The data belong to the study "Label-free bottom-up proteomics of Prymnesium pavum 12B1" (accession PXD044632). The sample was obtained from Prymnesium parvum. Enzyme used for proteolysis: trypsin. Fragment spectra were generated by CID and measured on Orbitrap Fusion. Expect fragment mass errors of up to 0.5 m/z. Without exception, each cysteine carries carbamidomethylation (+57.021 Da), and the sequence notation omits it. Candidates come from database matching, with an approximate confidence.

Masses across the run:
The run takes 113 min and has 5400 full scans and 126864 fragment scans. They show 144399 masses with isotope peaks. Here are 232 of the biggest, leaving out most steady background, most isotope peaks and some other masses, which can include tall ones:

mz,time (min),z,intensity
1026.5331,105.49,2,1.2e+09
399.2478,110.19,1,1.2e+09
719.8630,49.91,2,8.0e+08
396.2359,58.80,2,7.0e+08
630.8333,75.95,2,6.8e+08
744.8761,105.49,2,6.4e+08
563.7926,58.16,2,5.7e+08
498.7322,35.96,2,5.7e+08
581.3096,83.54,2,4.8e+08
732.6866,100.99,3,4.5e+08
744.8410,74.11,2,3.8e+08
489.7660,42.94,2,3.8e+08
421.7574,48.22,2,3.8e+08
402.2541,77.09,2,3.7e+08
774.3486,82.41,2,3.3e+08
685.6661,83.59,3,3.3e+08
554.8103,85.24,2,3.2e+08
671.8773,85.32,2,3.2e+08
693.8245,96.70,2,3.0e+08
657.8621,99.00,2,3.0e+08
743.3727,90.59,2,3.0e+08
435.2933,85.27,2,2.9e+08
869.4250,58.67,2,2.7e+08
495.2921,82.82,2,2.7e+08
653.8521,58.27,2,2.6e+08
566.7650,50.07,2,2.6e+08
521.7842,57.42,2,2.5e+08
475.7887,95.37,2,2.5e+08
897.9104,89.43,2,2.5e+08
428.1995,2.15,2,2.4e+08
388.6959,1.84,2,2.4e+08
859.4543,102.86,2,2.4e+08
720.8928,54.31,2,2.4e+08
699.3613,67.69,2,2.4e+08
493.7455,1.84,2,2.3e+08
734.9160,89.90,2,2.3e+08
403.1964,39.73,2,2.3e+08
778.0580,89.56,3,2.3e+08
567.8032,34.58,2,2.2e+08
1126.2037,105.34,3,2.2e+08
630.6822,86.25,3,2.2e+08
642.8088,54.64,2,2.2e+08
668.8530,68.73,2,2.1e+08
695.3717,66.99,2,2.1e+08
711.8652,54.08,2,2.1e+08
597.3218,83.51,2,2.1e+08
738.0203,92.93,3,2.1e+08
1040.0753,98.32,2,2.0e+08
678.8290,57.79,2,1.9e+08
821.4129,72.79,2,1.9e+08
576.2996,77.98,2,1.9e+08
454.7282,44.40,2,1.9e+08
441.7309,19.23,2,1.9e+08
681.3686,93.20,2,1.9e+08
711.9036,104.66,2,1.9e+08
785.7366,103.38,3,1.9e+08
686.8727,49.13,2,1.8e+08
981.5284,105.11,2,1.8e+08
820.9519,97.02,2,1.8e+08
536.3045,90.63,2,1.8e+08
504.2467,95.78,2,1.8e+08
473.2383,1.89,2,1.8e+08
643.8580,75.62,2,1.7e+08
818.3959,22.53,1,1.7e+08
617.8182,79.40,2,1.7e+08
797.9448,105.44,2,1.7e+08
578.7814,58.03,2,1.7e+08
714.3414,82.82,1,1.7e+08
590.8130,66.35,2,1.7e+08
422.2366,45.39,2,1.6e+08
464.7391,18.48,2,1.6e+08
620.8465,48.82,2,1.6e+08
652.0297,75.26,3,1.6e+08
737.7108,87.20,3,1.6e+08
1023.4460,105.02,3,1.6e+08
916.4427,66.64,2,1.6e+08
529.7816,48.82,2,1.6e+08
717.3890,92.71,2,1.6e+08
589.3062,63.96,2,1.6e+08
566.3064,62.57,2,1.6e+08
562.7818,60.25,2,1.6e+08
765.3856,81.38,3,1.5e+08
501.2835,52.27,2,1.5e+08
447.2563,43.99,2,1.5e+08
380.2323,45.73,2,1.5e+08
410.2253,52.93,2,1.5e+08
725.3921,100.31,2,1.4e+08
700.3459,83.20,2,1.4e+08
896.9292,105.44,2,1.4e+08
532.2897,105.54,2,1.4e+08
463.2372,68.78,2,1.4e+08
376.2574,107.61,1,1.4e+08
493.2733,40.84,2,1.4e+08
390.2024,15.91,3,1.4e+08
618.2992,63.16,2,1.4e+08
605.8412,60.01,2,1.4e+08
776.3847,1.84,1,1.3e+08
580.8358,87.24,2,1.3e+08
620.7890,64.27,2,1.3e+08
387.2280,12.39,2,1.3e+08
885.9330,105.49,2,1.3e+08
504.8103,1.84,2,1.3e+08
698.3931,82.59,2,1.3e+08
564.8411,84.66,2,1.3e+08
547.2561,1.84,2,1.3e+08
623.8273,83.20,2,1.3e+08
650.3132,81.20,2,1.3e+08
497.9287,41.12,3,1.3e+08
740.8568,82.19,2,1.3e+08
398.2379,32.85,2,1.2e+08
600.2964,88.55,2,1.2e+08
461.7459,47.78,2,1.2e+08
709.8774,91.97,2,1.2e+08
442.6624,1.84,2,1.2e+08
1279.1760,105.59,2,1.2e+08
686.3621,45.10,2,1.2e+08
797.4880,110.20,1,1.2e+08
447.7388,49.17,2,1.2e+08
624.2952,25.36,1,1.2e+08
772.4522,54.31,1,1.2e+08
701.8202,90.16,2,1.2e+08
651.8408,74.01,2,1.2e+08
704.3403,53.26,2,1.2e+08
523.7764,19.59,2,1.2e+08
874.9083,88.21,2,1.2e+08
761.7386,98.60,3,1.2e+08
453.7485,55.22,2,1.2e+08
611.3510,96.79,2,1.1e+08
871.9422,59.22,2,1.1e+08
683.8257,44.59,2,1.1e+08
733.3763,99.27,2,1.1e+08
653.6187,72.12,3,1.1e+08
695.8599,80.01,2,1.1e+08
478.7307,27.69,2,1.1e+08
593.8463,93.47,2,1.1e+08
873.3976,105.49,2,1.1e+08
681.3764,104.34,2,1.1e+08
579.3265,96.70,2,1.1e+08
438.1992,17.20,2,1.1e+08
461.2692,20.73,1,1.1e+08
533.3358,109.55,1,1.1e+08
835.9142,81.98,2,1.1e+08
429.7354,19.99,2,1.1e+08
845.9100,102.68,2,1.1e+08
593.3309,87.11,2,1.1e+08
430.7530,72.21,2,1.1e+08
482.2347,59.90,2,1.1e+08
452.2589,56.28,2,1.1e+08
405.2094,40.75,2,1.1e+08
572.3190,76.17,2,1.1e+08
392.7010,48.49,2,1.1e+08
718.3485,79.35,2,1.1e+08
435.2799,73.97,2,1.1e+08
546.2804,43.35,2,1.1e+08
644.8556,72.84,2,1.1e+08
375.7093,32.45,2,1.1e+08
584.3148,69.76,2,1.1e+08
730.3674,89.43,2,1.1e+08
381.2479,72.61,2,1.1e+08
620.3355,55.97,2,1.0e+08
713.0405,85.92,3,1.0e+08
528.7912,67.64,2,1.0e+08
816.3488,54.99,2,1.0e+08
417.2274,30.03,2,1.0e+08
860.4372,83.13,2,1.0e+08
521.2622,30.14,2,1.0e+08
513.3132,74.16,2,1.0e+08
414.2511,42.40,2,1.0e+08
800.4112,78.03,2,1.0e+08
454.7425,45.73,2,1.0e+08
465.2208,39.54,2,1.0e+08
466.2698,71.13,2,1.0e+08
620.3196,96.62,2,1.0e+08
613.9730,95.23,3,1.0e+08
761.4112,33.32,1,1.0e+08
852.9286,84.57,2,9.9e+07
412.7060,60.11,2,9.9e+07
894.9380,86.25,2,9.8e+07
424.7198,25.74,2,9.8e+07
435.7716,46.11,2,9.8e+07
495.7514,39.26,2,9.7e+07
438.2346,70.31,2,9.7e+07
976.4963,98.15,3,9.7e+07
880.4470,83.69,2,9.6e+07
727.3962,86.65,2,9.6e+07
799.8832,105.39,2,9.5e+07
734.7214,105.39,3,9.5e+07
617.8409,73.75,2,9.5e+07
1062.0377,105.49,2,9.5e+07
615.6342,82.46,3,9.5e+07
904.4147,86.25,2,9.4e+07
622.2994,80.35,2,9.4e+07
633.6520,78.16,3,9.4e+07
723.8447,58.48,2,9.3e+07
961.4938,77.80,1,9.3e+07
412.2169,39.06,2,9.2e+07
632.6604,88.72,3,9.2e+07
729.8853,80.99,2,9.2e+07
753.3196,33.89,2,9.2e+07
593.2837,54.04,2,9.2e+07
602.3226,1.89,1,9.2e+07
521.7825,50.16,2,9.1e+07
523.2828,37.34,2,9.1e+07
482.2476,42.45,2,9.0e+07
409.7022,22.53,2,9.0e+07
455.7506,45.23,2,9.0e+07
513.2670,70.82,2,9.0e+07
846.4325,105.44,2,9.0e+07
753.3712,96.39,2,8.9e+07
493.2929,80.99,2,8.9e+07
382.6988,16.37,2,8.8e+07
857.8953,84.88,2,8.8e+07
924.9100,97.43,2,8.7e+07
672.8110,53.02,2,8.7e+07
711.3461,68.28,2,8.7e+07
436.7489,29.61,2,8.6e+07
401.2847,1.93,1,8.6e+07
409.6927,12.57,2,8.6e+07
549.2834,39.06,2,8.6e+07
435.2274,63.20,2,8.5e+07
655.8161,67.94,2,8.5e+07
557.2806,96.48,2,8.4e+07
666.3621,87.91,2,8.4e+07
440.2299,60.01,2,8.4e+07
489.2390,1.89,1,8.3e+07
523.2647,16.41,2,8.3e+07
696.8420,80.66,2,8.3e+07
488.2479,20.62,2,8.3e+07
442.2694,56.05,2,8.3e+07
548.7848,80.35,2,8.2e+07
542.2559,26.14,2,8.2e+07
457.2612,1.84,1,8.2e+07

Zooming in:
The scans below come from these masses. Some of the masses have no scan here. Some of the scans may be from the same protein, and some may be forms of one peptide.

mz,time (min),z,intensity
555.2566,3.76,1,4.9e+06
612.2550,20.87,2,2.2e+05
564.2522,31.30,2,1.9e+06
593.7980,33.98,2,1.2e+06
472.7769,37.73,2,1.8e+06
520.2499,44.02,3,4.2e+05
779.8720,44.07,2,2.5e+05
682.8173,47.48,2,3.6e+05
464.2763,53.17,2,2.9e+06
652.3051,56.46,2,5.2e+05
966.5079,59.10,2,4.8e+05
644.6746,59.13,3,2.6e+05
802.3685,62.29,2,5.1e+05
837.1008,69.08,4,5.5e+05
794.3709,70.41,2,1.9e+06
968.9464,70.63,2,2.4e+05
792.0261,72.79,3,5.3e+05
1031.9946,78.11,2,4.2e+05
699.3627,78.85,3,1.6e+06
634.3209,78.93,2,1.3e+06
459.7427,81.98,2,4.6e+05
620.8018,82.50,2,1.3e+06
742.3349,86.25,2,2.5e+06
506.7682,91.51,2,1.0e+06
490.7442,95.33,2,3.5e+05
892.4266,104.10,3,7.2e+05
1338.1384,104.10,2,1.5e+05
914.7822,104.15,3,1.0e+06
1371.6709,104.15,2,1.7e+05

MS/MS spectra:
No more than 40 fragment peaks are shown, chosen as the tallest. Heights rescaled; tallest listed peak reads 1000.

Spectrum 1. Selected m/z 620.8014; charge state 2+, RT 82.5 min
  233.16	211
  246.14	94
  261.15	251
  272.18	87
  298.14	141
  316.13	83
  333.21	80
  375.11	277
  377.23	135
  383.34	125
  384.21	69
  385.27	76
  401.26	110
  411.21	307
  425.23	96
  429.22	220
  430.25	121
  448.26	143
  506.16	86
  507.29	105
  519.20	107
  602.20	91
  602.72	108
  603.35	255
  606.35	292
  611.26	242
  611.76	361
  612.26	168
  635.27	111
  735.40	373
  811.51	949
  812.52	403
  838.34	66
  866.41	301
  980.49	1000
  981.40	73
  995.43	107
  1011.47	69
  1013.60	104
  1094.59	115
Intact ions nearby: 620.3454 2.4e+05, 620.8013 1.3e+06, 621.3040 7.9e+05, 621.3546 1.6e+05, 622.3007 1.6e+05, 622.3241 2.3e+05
Ion assignments: 246.14 is y2, 377.23 is y3, 448.26 is y4, 519.20 is y5, 606.35 is y6, 735.40 is y7, 866.41 is y8, 980.49 is y9, 261.15 is b2, 375.11 is b3, 506.16 is b4, 635.27 is b5, 995.43 is b9, 1094.59 is b10, 233.16 is a2, 611.76 is p-18(2+), 981.40 is y9 iso1
Peptide: LFNMESAAMVK (99%)

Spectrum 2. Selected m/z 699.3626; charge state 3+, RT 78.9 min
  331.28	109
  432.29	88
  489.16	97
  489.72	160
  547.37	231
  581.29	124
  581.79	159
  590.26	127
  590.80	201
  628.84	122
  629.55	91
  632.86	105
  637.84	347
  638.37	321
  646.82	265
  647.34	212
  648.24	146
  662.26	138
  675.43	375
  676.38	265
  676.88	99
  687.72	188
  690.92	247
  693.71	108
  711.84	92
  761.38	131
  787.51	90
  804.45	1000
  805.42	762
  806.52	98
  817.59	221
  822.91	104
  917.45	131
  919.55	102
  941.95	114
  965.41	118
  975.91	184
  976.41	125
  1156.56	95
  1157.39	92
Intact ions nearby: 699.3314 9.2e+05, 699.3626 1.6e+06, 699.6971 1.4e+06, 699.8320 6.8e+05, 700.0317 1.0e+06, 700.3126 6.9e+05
Ion assignments: 331.28 is y3, 432.29 is y4, 547.37 is y5, 675.43 is y6, 804.45 is y7, 917.45 is y8, 941.95 is y17(2+), 489.72 is b9(2+), 590.80 is b11(2+), 646.82 is b12(2+), 711.84 is b13(2+), 975.91 is b18(2+), 787.51 is y7-17, 637.84 is b12-18(2+), 693.71 is p-18(3+)
Peptide: LTVSHQPLTDSIEQDTALK (99%)

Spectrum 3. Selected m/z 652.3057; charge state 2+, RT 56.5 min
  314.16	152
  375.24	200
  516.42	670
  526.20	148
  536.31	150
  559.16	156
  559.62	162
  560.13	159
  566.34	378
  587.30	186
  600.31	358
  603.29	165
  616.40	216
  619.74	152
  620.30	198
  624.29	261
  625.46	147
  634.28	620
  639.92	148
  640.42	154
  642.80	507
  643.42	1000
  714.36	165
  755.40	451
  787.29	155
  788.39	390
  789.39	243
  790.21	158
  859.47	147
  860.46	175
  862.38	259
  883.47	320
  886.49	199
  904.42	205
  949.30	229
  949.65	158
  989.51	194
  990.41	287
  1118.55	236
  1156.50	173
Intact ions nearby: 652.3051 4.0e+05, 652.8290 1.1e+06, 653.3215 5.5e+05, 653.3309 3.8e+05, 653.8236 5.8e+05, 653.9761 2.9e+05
Ion assignments: 516.42 is y4, 587.30 is y5, 862.38 is y7, 990.41 is y8, 314.16 is b3, 788.39 is b7, 643.42 is p-18(2+), 789.39 is b7 iso1
Peptide: LAEQDCAPMLR (99%)

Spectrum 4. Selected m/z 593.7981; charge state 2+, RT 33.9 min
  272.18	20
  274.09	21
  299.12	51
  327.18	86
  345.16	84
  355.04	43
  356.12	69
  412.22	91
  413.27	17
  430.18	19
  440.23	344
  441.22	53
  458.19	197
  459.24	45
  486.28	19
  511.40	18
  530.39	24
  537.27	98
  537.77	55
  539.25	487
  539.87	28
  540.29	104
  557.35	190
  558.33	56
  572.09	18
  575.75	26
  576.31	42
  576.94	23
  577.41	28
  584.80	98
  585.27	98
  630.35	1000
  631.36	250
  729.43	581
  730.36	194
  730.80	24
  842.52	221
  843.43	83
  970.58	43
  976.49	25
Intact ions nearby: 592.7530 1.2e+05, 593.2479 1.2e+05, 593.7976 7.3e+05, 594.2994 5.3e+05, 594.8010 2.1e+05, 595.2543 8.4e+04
Ion assignments: 630.35 is y6, 729.43 is y7, 842.52 is y8, 970.58 is y10, 274.09 is b3, 345.16 is b4, 458.19 is b5, 557.35 is b6, 327.18 is b4-18, 440.23 is b5-18, 539.25 is b6-18, 584.80 is p-18(2+), 459.24 is b5 iso1, 558.33 is b6 iso1, 631.36 is y6 iso1, 730.36 is y7 iso1, 843.43 is y8 iso1
Peptide: ESGAIVPADEAK (90%)

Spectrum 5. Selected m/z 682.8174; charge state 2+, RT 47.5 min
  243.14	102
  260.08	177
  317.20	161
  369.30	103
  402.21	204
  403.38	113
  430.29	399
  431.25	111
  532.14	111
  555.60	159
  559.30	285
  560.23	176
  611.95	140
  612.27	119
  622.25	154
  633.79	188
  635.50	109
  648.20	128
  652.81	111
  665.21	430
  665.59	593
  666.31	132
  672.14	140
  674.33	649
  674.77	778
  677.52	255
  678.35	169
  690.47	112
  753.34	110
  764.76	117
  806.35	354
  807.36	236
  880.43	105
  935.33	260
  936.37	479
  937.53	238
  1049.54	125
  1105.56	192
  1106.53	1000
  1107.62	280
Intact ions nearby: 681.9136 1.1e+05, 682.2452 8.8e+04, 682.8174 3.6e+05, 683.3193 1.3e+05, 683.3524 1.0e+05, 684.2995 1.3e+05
Ion assignments: 677.52 is y7, 806.35 is y8, 935.33 is y9, 1105.56 is y11, 260.08 is b2, 317.20 is b3, 430.29 is b4, 559.30 is b5, 402.21 is a4, 674.77 is p-17(2+), 431.25 is b4 iso1, 807.36 is y8 iso1
Peptide: VCGLEESAEATAK (90%)

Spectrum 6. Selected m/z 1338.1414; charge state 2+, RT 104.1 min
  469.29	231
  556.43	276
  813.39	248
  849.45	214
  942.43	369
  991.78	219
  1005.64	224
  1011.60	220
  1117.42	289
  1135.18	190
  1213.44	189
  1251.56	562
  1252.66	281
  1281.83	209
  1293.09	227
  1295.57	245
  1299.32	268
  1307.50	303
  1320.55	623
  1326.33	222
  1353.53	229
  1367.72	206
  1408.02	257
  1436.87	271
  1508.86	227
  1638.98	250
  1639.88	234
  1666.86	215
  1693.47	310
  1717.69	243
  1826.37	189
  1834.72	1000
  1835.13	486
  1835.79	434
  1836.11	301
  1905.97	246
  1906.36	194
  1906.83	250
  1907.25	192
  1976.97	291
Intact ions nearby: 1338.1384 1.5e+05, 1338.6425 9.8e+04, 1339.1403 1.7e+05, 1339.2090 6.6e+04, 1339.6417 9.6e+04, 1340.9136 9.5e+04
Ion assignments: 556.43 is y4, 813.39 is y7, 942.43 is y8, 1251.56 is y11, 1436.87 is y13, 1638.98 is y15, 1834.72 is y17, 1905.97 is y18, 1976.97 is y19, 1252.66 is y11 iso1, 1639.88 is y15 iso1
Peptide: ETPGAAGDAAPVMAANPVIETGVYMSR (90%)

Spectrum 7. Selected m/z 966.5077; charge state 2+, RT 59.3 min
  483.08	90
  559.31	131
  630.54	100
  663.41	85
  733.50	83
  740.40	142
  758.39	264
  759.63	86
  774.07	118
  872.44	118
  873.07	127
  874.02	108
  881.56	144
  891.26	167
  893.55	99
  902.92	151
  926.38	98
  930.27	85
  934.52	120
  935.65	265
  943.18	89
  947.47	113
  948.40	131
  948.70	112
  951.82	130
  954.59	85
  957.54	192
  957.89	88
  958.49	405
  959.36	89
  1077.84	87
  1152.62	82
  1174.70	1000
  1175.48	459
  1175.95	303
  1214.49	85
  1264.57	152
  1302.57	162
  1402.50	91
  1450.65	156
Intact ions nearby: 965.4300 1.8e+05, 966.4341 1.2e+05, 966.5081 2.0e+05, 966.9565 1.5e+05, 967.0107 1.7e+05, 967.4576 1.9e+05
Ion assignments: 483.08 is y5, 1077.84 is y12, 1174.70 is y13, 1302.57 is y14, 559.31 is b6, 630.54 is b7, 758.39 is b8, 926.38 is b10, 1264.57 is b14, 740.40 is b8-18, 957.54 is p-18(2+), 958.49 is p-17(2+)
Peptide: ESAAVTAQPAPGAINAPAAPK (90%)

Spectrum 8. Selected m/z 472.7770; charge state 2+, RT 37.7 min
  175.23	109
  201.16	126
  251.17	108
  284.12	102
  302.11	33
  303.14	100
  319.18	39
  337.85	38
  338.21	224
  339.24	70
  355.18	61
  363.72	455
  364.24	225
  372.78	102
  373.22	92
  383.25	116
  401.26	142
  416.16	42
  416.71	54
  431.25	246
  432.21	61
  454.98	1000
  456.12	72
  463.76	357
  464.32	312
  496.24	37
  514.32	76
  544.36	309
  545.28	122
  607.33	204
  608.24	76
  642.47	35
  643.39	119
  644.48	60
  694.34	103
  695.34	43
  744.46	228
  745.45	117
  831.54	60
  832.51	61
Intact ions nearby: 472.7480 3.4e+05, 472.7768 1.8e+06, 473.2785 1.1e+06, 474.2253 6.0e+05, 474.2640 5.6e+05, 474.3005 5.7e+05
Ion assignments: 175.23 is y1, 303.14 is y2, 431.25 is y3, 544.36 is y4, 643.39 is y5, 744.46 is y6, 372.78 is y6(2+), 831.54 is y7, 201.16 is b2, 302.11 is b3, 401.26 is b4, 514.32 is b5, 642.47 is b6, 363.72 is y6-18(2+), 284.12 is b3-18, 383.25 is b4-18, 496.24 is b5-18, 463.76 is p-18(2+), 432.21 is y3 iso1, 545.28 is y4 iso1, 644.48 is y5 iso1, 745.45 is y6 iso1
Peptide: ISTVLQQR (99%)

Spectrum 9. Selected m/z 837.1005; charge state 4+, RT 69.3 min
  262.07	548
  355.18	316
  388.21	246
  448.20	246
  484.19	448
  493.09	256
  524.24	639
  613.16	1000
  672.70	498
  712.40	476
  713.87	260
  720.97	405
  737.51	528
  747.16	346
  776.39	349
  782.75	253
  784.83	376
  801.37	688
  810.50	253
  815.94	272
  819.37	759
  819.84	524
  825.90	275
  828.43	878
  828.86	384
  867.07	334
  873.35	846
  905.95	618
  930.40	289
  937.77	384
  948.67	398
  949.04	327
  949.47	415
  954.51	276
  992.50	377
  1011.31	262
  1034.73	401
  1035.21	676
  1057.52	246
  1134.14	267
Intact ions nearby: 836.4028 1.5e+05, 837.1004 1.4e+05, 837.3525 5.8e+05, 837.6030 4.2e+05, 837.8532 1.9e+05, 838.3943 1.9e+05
Ion assignments: 819.37 is y7, 930.40 is y15(2+), 815.94 is y20(3+), 905.95 is y23(3+), 949.04 is y24(3+), 1034.73 is y27(3+), 937.77 is b17(2+), 484.19 is b5-18, 613.16 is b6-18, 954.51 is b10-18, 1057.52 is b19-18(2+), 801.37 is y13(2+) or y7-18
Peptide: EDAGEEVGNAQKEEEEEEEEEHAEEITTR (90%)

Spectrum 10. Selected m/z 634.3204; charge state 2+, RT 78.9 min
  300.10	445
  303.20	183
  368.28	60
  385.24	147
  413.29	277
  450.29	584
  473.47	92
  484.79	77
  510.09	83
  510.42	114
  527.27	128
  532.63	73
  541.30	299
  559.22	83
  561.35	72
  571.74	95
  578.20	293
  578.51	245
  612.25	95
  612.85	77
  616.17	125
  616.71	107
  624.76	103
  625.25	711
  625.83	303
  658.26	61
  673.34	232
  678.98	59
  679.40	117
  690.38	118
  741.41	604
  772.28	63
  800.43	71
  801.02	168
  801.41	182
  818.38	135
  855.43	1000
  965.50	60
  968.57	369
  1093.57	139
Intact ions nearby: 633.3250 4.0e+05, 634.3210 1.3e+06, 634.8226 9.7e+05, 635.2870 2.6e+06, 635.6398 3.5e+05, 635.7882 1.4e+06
Ion assignments: 303.20 is y2, 450.29 is y3, 578.20 is y4, 741.41 is y5, 855.43 is y6, 968.57 is y7, 484.79 is y7(2+), 541.30 is y8(2+), 300.10 is b3, 413.29 is b4, 527.27 is b5, 690.38 is b6, 818.38 is b7, 965.50 is b8, 1093.57 is b9, 561.35 is y4-17, 673.34 is b6-17, 800.43 is b7-18, 801.41 is b7-17, 385.24 is a4, 625.25 is p-18(2+)
Peptide: GELLNYQFQR (99%)

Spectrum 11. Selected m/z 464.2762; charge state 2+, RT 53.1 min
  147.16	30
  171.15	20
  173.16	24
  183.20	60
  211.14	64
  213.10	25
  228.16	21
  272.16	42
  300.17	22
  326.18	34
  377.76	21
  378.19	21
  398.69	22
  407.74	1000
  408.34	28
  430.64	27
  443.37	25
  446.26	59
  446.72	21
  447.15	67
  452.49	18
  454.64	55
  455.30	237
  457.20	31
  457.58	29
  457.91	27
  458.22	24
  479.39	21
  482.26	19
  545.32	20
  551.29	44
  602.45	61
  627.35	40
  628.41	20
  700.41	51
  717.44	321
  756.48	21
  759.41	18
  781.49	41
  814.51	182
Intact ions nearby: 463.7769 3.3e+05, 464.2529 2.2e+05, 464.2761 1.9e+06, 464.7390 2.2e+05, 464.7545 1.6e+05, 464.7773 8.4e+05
Ion assignments: 147.16 is y1, 446.26 is y4, 545.32 is y5, 602.45 is y6, 717.44 is y7, 814.51 is y8, 407.74 is y8(2+), 211.14 is b2, 326.18 is b3, 482.26 is b5, 781.49 is b8, 228.16 is y2-18, 700.41 is y7-17, 183.20 is a2, 455.30 is p-18(2+)
Peptide: LPDGVTVVK (99%)

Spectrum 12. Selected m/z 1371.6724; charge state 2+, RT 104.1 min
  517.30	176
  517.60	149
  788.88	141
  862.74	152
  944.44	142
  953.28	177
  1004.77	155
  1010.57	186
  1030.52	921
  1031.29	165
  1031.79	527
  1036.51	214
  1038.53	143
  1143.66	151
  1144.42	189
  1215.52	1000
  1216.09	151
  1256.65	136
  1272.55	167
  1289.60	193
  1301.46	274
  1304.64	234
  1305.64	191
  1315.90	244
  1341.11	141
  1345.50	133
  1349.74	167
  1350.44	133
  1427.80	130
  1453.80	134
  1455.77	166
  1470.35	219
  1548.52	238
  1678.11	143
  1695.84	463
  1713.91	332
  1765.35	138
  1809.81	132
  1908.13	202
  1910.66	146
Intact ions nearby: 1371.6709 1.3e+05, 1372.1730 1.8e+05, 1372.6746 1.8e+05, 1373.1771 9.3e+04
Ion assignments: 517.30 is y5, 1030.52 is y10, 1143.66 is y11, 1272.55 is y12, 1548.52 is y14, 1215.52 is y24(2+), 1809.81 is b18
Peptide: ITVPEGAGPGTTLEFELPSEEAGSTPR (90%)

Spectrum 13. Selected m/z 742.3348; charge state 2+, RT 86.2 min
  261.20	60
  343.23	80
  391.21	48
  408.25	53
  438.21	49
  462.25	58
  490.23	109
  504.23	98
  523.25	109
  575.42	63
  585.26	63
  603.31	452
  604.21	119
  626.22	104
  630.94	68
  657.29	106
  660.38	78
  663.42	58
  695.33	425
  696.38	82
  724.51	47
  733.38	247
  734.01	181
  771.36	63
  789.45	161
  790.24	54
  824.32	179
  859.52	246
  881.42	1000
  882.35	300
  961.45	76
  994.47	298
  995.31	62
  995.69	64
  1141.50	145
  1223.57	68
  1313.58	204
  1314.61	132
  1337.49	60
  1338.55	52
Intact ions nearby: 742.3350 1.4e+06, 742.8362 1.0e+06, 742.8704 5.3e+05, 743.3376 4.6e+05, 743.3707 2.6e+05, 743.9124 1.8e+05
Ion assignments: 261.20 is y2, 408.25 is y3, 523.25 is y4, 695.33 is y6, 824.32 is y7, 881.42 is y8, 994.47 is y9, 1141.50 is y10, 1313.58 is y12, 657.29 is y12(2+), 343.23 is b4, 490.23 is b5, 603.31 is b6, 660.38 is b7, 789.45 is b8, 961.45 is b10, 1223.57 is b12, 1337.49 is b13, 391.21 is y3-17, 585.26 is b6-18, 771.36 is b8-18, 462.25 is a5, 575.42 is a6, 733.38 is p-18(2+), 604.21 is b6 iso1, 696.38 is y6 iso1, 882.35 is y8 iso1, 995.31 is y9 iso1, 1314.61 is y12 iso1, 1338.55 is b13 iso1
Peptide: AVGDFLGEGDDFNK (99%)

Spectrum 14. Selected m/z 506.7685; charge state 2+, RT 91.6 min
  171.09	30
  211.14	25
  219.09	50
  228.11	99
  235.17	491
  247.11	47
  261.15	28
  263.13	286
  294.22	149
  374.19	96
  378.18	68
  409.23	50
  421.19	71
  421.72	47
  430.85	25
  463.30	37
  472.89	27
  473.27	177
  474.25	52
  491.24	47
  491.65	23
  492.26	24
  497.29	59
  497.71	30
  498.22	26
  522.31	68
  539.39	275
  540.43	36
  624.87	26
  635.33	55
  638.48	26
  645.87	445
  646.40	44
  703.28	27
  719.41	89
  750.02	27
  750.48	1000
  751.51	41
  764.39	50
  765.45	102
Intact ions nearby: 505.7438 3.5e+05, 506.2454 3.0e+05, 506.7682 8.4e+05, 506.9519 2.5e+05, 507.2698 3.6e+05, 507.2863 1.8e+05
Ion assignments: 294.22 is y2, 409.23 is y3, 522.31 is y4, 635.33 is y5, 750.48 is y6, 263.13 is b2, 378.18 is b3, 491.24 is b4, 719.41 is b6, 473.27 is b4-18, 235.17 is a2, 463.30 is a4, 474.25 is b4-18 iso1, 751.51 is y6 iso1
Peptide: YVDLIDFK (99%)

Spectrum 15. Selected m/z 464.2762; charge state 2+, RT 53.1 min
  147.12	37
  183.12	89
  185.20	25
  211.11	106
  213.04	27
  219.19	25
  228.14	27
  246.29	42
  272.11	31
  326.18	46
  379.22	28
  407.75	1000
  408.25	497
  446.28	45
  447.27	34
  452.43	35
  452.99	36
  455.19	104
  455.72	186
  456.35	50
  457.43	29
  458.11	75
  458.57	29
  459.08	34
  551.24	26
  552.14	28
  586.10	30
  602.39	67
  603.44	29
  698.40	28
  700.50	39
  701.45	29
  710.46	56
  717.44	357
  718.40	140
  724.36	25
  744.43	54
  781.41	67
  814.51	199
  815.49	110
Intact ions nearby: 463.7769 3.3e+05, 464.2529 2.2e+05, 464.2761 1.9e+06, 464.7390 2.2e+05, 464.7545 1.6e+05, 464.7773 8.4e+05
The same precursor as scan 11 and at about the same time. The peaks in common include that scan's b3, b8, y1, y4, y6, y7, y8 and y8(2+).
Ion assignments: 147.12 is y1, 246.29 is y2, 446.28 is y4, 602.39 is y6, 717.44 is y7, 814.51 is y8, 407.75 is y8(2+), 211.11 is b2, 326.18 is b3, 781.41 is b8, 228.14 is y2-18, 183.12 is a2, 455.19 is p-18(2+), 603.44 is y6 iso1, 718.40 is y7 iso1, 815.49 is y8 iso1
Peptide: LPDGVTVVK (99%)

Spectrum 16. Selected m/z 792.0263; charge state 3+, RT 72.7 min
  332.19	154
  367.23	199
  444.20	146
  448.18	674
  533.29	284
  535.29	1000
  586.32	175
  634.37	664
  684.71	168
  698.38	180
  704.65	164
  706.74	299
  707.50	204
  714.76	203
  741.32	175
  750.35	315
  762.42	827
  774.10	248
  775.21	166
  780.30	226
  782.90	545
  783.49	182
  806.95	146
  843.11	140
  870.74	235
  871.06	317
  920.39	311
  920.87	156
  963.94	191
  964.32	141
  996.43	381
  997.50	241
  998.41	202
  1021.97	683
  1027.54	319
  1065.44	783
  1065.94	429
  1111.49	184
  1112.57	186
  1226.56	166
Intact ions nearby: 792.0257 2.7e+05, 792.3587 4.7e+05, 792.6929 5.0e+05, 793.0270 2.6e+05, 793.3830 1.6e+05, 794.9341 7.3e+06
Ion assignments: 448.18 is y4, 535.29 is y5, 634.37 is y6, 762.42 is y7, 1021.97 is y20(2+), 1065.44 is y21(2+), 332.19 is b3, 714.76 is b14(2+), 806.95 is b16(2+), 871.06 is b17(2+), 920.39 is b18(2+), 963.94 is b19(2+), 996.43 is b9-17, 750.35 is b15(2+) or y15(2+), 997.50 is b9-17 iso1
Peptide: MLSPDNMSHGATGEALQVSGTDR (90%)

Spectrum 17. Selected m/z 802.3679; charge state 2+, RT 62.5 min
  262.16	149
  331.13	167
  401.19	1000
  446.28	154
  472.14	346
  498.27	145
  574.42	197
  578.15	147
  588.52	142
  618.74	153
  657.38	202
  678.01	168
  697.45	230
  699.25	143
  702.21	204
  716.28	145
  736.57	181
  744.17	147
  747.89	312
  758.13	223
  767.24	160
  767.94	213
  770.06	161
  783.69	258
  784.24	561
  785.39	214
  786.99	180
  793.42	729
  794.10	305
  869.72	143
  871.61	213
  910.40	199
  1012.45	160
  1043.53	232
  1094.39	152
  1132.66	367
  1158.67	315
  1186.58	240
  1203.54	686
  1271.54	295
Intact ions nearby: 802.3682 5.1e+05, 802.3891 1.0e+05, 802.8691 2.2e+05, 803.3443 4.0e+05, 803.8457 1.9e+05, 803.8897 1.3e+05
Ion assignments: 401.19 is y3, 472.14 is y4, 657.38 is y6, 871.61 is y8, 1043.53 is y10, 1158.67 is y11, 1271.54 is y12, 262.16 is b2, 446.28 is b4, 1132.66 is b11, 1203.54 is b12, 716.28 is b7-17, 1186.58 is b12-17, 793.42 is p-18(2+)
Peptide: M(+15.99)NALDGDLTNAAPER (99%)

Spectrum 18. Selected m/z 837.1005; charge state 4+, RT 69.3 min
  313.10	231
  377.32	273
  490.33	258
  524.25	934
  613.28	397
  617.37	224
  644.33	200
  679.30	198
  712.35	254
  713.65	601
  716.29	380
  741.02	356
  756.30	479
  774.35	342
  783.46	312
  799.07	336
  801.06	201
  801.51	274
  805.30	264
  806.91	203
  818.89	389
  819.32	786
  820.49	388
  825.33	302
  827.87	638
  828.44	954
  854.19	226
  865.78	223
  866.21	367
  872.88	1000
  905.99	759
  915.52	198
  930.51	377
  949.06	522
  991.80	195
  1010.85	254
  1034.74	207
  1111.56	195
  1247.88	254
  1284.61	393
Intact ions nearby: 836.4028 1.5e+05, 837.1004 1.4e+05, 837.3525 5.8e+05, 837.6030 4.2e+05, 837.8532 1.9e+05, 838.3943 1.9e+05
The same precursor as scan 9 and at about the same time. The peaks in common include that scan's y7, y15(2+), y23(3+), y24(3+) and y27(3+).
Ion assignments: 377.32 is y3, 490.33 is y4, 819.32 is y7, 866.21 is y14(2+), 930.51 is y15(2+), 905.99 is y23(3+), 949.06 is y24(3+), 991.80 is y25(3+), 1010.85 is y26(3+), 1034.74 is y27(3+), 679.30 is b13(2+), 613.28 is b6-18, 712.35 is b7-18, 801.51 is y13(2+) or y7-18, 872.88 is b16(2+) or y22(3+), 820.49 is y7 iso1
Peptide: EDAGEEVGNAQKEEEEEEEEEHAEEITTR (99%)

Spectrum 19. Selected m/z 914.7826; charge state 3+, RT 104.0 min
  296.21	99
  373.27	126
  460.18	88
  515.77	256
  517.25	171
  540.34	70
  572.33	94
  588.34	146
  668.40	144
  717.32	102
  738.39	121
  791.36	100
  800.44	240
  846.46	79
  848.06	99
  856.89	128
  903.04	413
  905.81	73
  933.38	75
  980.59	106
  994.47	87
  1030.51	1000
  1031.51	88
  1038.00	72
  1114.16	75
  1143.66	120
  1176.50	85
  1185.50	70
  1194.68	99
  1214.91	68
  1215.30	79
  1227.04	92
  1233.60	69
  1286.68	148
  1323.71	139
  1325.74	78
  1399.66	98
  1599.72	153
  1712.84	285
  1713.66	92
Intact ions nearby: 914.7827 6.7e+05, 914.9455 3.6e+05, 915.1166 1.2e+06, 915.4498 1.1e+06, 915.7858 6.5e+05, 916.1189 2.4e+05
The same neutral mass as scan 12, at another charge and at about the same time. The peaks in common include scan 12's y5, y10, y11 and y24(2+).
Ion assignments: 373.27 is y3, 460.18 is y4, 517.25 is y5, 588.34 is y6, 717.32 is y7, 846.46 is y8, 933.38 is y9, 1030.51 is y10, 515.77 is y10(2+), 1143.66 is y11, 572.33 is y11(2+), 1038.00 is y20(2+), 1215.30 is y24(2+), 540.34 is b5, 668.40 is b7, 980.59 is b11, 1194.68 is b13, 1323.71 is b14, 1599.72 is b16, 800.44 is b16(2+), 1712.84 is b17, 856.89 is b17(2+), 905.81 is b18(2+), 1185.50 is b24(2+), 296.21 is b3-18, 791.36 is b16-18(2+), 848.06 is b17-18(2+), 1176.50 is b24-18(2+), 1227.04 is b25-18(2+), 1031.51 is y10 iso1, 1713.66 is b17 iso1
Peptide: ITVPEGAGPGTTLEFELPSEEAGSTPR (99%)

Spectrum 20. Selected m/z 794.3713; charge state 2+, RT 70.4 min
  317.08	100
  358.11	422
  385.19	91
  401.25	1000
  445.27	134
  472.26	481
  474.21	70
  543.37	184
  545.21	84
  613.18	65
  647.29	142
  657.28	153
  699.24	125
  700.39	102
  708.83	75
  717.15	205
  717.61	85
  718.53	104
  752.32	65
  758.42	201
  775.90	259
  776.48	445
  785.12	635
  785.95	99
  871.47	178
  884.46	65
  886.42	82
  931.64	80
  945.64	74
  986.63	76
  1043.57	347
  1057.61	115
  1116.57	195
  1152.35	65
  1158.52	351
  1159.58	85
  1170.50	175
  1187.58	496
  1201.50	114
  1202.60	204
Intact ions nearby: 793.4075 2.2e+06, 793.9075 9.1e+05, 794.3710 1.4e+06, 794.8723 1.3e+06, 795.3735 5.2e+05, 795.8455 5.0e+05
Compared with scan 17, this peptide measures about 15.99 Da lighter. Recurring here: that scan's y3, y4, y6, y8, y10 and y11. Shifted by that mass: that scan's b11 to 1116.57, b12 to 1187.58.
Ion assignments: 401.25 is y3, 472.26 is y4, 543.37 is y5, 657.28 is y6, 758.42 is y7, 871.47 is y8, 986.63 is y9, 1043.57 is y10, 1158.52 is y11, 317.08 is b3, 545.21 is b5, 1116.57 is b11, 1187.58 is b12, 699.24 is b7-18, 1170.50 is b12-17, 785.12 is p-18(2+), 1159.58 is y11 iso1
Peptide: MNALDGDLTNAAPER (99%)

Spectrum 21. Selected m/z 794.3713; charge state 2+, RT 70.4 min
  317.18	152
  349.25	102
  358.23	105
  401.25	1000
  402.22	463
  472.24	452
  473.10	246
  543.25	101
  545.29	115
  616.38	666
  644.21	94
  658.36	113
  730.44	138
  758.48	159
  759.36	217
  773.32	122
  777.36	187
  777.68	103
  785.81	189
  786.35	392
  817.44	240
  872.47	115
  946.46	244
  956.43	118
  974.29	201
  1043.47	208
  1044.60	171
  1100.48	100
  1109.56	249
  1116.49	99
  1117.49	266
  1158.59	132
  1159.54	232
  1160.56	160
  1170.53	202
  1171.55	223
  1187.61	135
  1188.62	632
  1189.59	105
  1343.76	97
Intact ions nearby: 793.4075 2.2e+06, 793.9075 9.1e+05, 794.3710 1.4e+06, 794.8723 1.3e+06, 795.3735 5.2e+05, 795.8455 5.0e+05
The same precursor as scan 20 and at about the same time. Shared peaks include scan 20's b11, b12, y3, y4, y5, y7, y10 and y11.
Ion assignments: 401.25 is y3, 472.24 is y4, 543.25 is y5, 758.48 is y7, 1043.47 is y10, 1158.59 is y11, 317.18 is b3, 545.29 is b5, 1116.49 is b11, 1187.61 is b12, 1170.53 is b12-17, 1159.54 is a12, 786.35 is p-17(2+), 1044.60 is y10 iso1
Peptide: MNALDGDLTNAAPER (99%)

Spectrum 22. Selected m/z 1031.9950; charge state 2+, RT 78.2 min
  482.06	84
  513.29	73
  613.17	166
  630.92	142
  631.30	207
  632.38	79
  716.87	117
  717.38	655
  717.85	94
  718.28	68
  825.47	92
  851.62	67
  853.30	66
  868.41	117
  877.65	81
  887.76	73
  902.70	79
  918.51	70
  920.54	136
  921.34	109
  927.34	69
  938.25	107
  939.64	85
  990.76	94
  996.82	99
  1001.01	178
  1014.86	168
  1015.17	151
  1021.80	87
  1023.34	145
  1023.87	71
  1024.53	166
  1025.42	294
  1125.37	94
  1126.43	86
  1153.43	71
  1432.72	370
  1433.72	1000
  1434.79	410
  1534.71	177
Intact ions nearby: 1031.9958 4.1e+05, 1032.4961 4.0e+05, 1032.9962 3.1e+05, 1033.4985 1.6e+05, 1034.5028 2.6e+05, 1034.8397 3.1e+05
Ion assignments: 927.34 is y8, 1024.53 is y9, 1125.37 is y10, 1432.72 is y13, 716.87 is y13(2+), 631.30 is b6, 825.47 is b8, 938.25 is b9, 613.17 is b6-18, 920.54 is b9-18, 1023.34 is p-18(2+), 632.38 is b6 iso1
Peptide: ELESATPPLTPSQSEFSSR (90%)

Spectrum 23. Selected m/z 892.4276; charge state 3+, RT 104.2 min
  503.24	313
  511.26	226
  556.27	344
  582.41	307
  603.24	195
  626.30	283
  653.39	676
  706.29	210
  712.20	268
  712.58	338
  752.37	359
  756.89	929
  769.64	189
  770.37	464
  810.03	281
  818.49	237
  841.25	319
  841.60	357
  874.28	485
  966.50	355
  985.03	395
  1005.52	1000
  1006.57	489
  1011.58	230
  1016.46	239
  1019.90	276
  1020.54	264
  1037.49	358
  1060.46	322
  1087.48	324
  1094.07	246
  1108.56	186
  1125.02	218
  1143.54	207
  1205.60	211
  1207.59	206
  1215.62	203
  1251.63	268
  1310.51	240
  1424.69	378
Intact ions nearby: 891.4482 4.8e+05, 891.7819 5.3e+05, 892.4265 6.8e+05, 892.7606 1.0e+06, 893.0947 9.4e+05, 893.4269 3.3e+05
Ion assignments: 556.27 is y4, 1251.63 is y11, 626.30 is y11(2+), 770.37 is b9, 841.25 is b10, 1037.49 is b12, 1310.51 is b15, 1424.69 is b16, 1060.46 is b23(2+), 1207.59 is b25(2+), 752.37 is b9-18 or b17-18(2+)
Peptide: ETPGAAGDAAPVMAANPVIETGVYMSR (90%)

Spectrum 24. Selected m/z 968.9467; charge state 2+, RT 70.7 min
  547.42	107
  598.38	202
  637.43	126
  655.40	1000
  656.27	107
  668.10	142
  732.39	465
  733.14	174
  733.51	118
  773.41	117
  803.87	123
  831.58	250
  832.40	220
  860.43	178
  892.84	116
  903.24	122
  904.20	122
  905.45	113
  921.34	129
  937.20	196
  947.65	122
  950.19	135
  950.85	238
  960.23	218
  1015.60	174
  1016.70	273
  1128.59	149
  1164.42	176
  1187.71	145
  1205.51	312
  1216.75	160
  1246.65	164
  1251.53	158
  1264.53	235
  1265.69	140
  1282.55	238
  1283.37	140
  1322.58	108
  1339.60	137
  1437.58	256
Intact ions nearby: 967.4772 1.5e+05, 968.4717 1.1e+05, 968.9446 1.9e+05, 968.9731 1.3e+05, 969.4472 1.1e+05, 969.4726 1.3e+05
Ion assignments: 598.38 is y6, 655.40 is y7, 1164.42 is y11, 1251.53 is y12, 1322.58 is y13, 1437.58 is y14, 773.41 is b8, 860.43 is b9, 1282.55 is b12, 1339.60 is b13, 1264.53 is b12-18, 960.23 is p-18(2+), 656.27 is y7 iso1, 1265.69 is b12-18 iso1, 1283.37 is b12 iso1
Peptide: TLADVDASSCYVGPDAPAK (90%)

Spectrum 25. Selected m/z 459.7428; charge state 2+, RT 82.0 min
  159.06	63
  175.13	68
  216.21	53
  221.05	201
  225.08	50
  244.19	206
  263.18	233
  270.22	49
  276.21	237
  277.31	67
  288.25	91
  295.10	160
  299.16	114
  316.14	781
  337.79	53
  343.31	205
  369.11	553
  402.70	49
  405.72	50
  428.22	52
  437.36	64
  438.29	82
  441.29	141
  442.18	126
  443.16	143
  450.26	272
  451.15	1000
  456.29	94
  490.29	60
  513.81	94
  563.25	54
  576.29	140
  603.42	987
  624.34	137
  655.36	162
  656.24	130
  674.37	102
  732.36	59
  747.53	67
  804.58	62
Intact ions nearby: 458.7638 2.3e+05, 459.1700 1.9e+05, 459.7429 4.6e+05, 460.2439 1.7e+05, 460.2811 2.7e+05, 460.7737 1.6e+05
Ion assignments: 175.13 is y1, 343.31 is y3, 456.29 is y4, 603.42 is y5, 732.36 is y6, 316.14 is b2, 576.29 is b4, 438.29 is y4-18, 299.16 is b2-17, 288.25 is a2, 451.15 is p-18(2+)
Peptide: WEFIAPR (98%)

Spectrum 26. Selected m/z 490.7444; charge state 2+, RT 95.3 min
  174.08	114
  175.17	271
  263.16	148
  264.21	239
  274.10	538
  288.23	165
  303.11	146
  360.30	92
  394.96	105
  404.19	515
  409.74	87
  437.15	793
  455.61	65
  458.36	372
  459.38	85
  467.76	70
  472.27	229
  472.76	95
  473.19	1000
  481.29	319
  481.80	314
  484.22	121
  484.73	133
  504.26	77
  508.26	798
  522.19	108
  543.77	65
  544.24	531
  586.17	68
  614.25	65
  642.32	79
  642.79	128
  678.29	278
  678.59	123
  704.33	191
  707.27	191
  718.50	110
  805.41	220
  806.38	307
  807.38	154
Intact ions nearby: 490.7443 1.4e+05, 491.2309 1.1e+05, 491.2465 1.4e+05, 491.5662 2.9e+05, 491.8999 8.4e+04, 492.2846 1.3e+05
Ion assignments: 175.17 is y1, 274.10 is y2, 437.15 is y3, 508.26 is y4, 678.29 is y6, 807.38 is y7, 404.19 is y7(2+), 174.08 is b1, 303.11 is b2, 473.19 is b4, 544.24 is b5, 707.27 is b6, 806.38 is b7, 481.80 is p-18(2+)
Peptide: (+42.01)-MEGLAYVR (99%)

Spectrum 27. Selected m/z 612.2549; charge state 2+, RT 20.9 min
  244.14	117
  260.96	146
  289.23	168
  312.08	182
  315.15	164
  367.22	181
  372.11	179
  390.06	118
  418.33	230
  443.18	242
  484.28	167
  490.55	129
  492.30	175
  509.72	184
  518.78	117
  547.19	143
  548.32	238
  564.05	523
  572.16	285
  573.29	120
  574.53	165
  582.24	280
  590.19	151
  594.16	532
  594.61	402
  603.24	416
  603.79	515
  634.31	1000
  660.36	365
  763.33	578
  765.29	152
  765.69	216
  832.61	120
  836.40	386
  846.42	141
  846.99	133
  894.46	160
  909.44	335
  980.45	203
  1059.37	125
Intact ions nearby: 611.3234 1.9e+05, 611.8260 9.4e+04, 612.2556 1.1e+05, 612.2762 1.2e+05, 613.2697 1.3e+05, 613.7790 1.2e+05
Ion assignments: 289.23 is y3, 418.33 is y4, 547.19 is y5, 634.31 is y6, 763.33 is y7, 894.46 is y8, 590.19 is b5, 312.08 is b3-18, 443.18 is b4-18, 572.16 is b5-18, 1059.37 is b10-18, 603.24 is p-18(2+), 573.29 is b5-18 iso1
Peptide: EAEMESEEAAK (99%)

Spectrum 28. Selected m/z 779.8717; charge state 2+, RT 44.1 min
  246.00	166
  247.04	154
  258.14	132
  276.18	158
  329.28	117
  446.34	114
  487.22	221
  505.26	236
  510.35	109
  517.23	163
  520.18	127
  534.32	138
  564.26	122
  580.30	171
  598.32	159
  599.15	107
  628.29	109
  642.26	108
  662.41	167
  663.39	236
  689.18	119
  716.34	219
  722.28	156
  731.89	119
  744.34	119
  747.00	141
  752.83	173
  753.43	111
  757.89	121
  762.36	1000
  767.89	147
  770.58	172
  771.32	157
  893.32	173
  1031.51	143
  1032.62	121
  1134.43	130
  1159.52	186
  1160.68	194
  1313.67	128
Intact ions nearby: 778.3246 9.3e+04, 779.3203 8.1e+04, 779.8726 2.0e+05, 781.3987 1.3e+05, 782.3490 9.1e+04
Ion assignments: 246.00 is y2, 446.34 is y4, 1031.51 is y10, 1159.52 is y12, 580.30 is y12(2+), 722.28 is y16(2+), 258.14 is b3, 329.28 is b4, 1313.67 is b15, 628.29 is y6-18, 510.35 is b7-18, 642.26 is a9 or y14-18(2+)
Peptide: DAAAAGAAADKAEAEAR (99%)

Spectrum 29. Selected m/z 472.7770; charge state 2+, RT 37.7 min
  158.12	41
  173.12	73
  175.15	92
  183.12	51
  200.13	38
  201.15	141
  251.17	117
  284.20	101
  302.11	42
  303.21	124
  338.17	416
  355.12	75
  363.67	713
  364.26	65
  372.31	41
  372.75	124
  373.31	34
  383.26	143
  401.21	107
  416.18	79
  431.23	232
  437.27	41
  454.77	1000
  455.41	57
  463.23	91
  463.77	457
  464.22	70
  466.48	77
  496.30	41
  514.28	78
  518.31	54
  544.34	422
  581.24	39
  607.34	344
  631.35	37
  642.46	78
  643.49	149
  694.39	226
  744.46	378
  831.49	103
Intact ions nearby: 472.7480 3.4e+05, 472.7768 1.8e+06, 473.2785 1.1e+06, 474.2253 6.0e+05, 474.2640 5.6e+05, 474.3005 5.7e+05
Same precursor as scan 8 and at about the same time. Recurring here: scan 8's y1, y2, y3, y4, y5, y6, y6(2+) and y7.
Ion assignments: 175.15 is y1, 303.21 is y2, 431.23 is y3, 544.34 is y4, 643.49 is y5, 744.46 is y6, 372.75 is y6(2+), 831.49 is y7, 416.18 is y7(2+), 201.15 is b2, 302.11 is b3, 401.21 is b4, 514.28 is b5, 642.46 is b6, 158.12 is y1-17, 183.12 is b2-18, 284.20 is b3-18, 383.26 is b4-18, 496.30 is b5-18, 173.12 is a2, 463.77 is p-18(2+)
Peptide: ISTVLQQR (99%)

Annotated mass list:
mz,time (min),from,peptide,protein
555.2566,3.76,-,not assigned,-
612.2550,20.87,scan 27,EAEMESEEAAK,LAA1-like C-terminal TPR repeats domain-containing protein (A0AB34JHT4)
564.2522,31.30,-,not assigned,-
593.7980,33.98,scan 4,ESGAIVPADEAK,SEC7 domain-containing protein (A0AB34JSI1)
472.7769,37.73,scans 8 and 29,ISTVLQQR,SEC7 domain-containing protein (A0AB34JSI1)
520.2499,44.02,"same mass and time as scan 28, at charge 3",DAAAAGAAADKAEAEAR,Mono(ADP-ribosyl)transferase (A0AB34JHW2)
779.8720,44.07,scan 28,DAAAAGAAADKAEAEAR,Mono(ADP-ribosyl)transferase (A0AB34JHW2)
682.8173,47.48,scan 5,VCGLEESAEATAK,SEC7 domain-containing protein (A0AB34JSI1)
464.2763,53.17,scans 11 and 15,LPDGVTVVK,PH domain-containing protein (A0AB34ICK0)
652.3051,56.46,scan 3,LAEQDCAPMLR,Mono(ADP-ribosyl)transferase (A0AB34JHW2)
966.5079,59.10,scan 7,ESAAVTAQPAPGAINAPAAPK,LAA1-like C-terminal TPR repeats domain-containing protein (A0AB34JHT4)
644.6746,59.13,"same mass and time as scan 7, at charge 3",ESAAVTAQPAPGAINAPAAPK,LAA1-like C-terminal TPR repeats domain-containing protein (A0AB34JHT4)
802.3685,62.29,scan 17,M(+15.99)NALDGDLTNAAPER,PH domain-containing protein (A0AB34ICK0)
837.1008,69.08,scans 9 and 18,EDAGEEVGNAQKEEEEEEEEEHAEEITTR,PH domain-containing protein (A0AB34ICK0)
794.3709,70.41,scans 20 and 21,MNALDGDLTNAAPER,PH domain-containing protein (A0AB34ICK0)
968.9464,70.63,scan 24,TLADVDASSCYVGPDAPAK,Mono(ADP-ribosyl)transferase (A0AB34JHW2)
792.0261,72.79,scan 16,MLSPDNMSHGATGEALQVSGTDR,SEC7 domain-containing protein (A0AB34JSI1)
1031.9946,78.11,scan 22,ELESATPPLTPSQSEFSSR,SEC7 domain-containing protein (A0AB34JSI1)
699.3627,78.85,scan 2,LTVSHQPLTDSIEQDTALK,SEC7 domain-containing protein (A0AB34JSI1)
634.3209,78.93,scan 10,GELLNYQFQR,SEC7 domain-containing protein (A0AB34JSI1)
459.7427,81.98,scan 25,WEFIAPR,LAA1-like C-terminal TPR repeats domain-containing protein (A0AB34JHT4)
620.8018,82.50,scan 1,LFNMESAAMVK,SEC7 domain-containing protein (A0AB34JSI1)
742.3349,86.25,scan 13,AVGDFLGEGDDFNK,SEC7 domain-containing protein (A0AB34JSI1)
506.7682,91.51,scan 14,YVDLIDFK,SEC7 domain-containing protein (A0AB34JSI1)
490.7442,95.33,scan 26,(+42.01)-MEGLAYVR,Mono(ADP-ribosyl)transferase (A0AB34JHW2)
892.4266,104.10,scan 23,ETPGAAGDAAPVMAANPVIETGVYMSR,PH domain-containing protein (A0AB34ICK0)
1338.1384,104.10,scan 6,ETPGAAGDAAPVMAANPVIETGVYMSR,PH domain-containing protein (A0AB34ICK0)
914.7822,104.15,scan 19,ITVPEGAGPGTTLEFELPSEEAGSTPR,PH domain-containing protein (A0AB34ICK0)
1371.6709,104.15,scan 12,ITVPEGAGPGTTLEFELPSEEAGSTPR,PH domain-containing protein (A0AB34ICK0)

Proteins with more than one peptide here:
- Scans 1, 2, 4, 5, 8, 10, 13, 14, 16, 22 and 29: 10 peptides of SEC7 domain-containing protein (AB1Y20_019404, A0AB34JSI1). These scans cover residues 57-75, 99-121, 432-450, 509-520, 554-566, 578-591, 597-604, 735-745, 1073-1082 and 1644-1651 of its 1654 residues.
- Scans 3, 24, 26 and 28: 4 peptides of Mono(ADP-ribosyl)transferase (AB1Y20_022418, A0AB34JHW2). These scans cover residues 1-8, 293-303, 598-614 and 845-863 of its 1302 residues.
- Scans 6, 9, 11, 12, 15, 17, 18, 19, 20, 21 and 23: 5 peptides of PH domain-containing protein (AB1Y20_014617, A0AB34ICK0). These scans cover residues 20-55, 80-94, 289-317 and 328-354 of its 369 residues.
- Scans 7, 25 and 27: 3 peptides of LAA1-like C-terminal TPR repeats domain-containing protein (AB1Y20_022238, A0AB34JHT4). These scans cover residues 1217-1234 and 1961-1981 of its 1994 residues.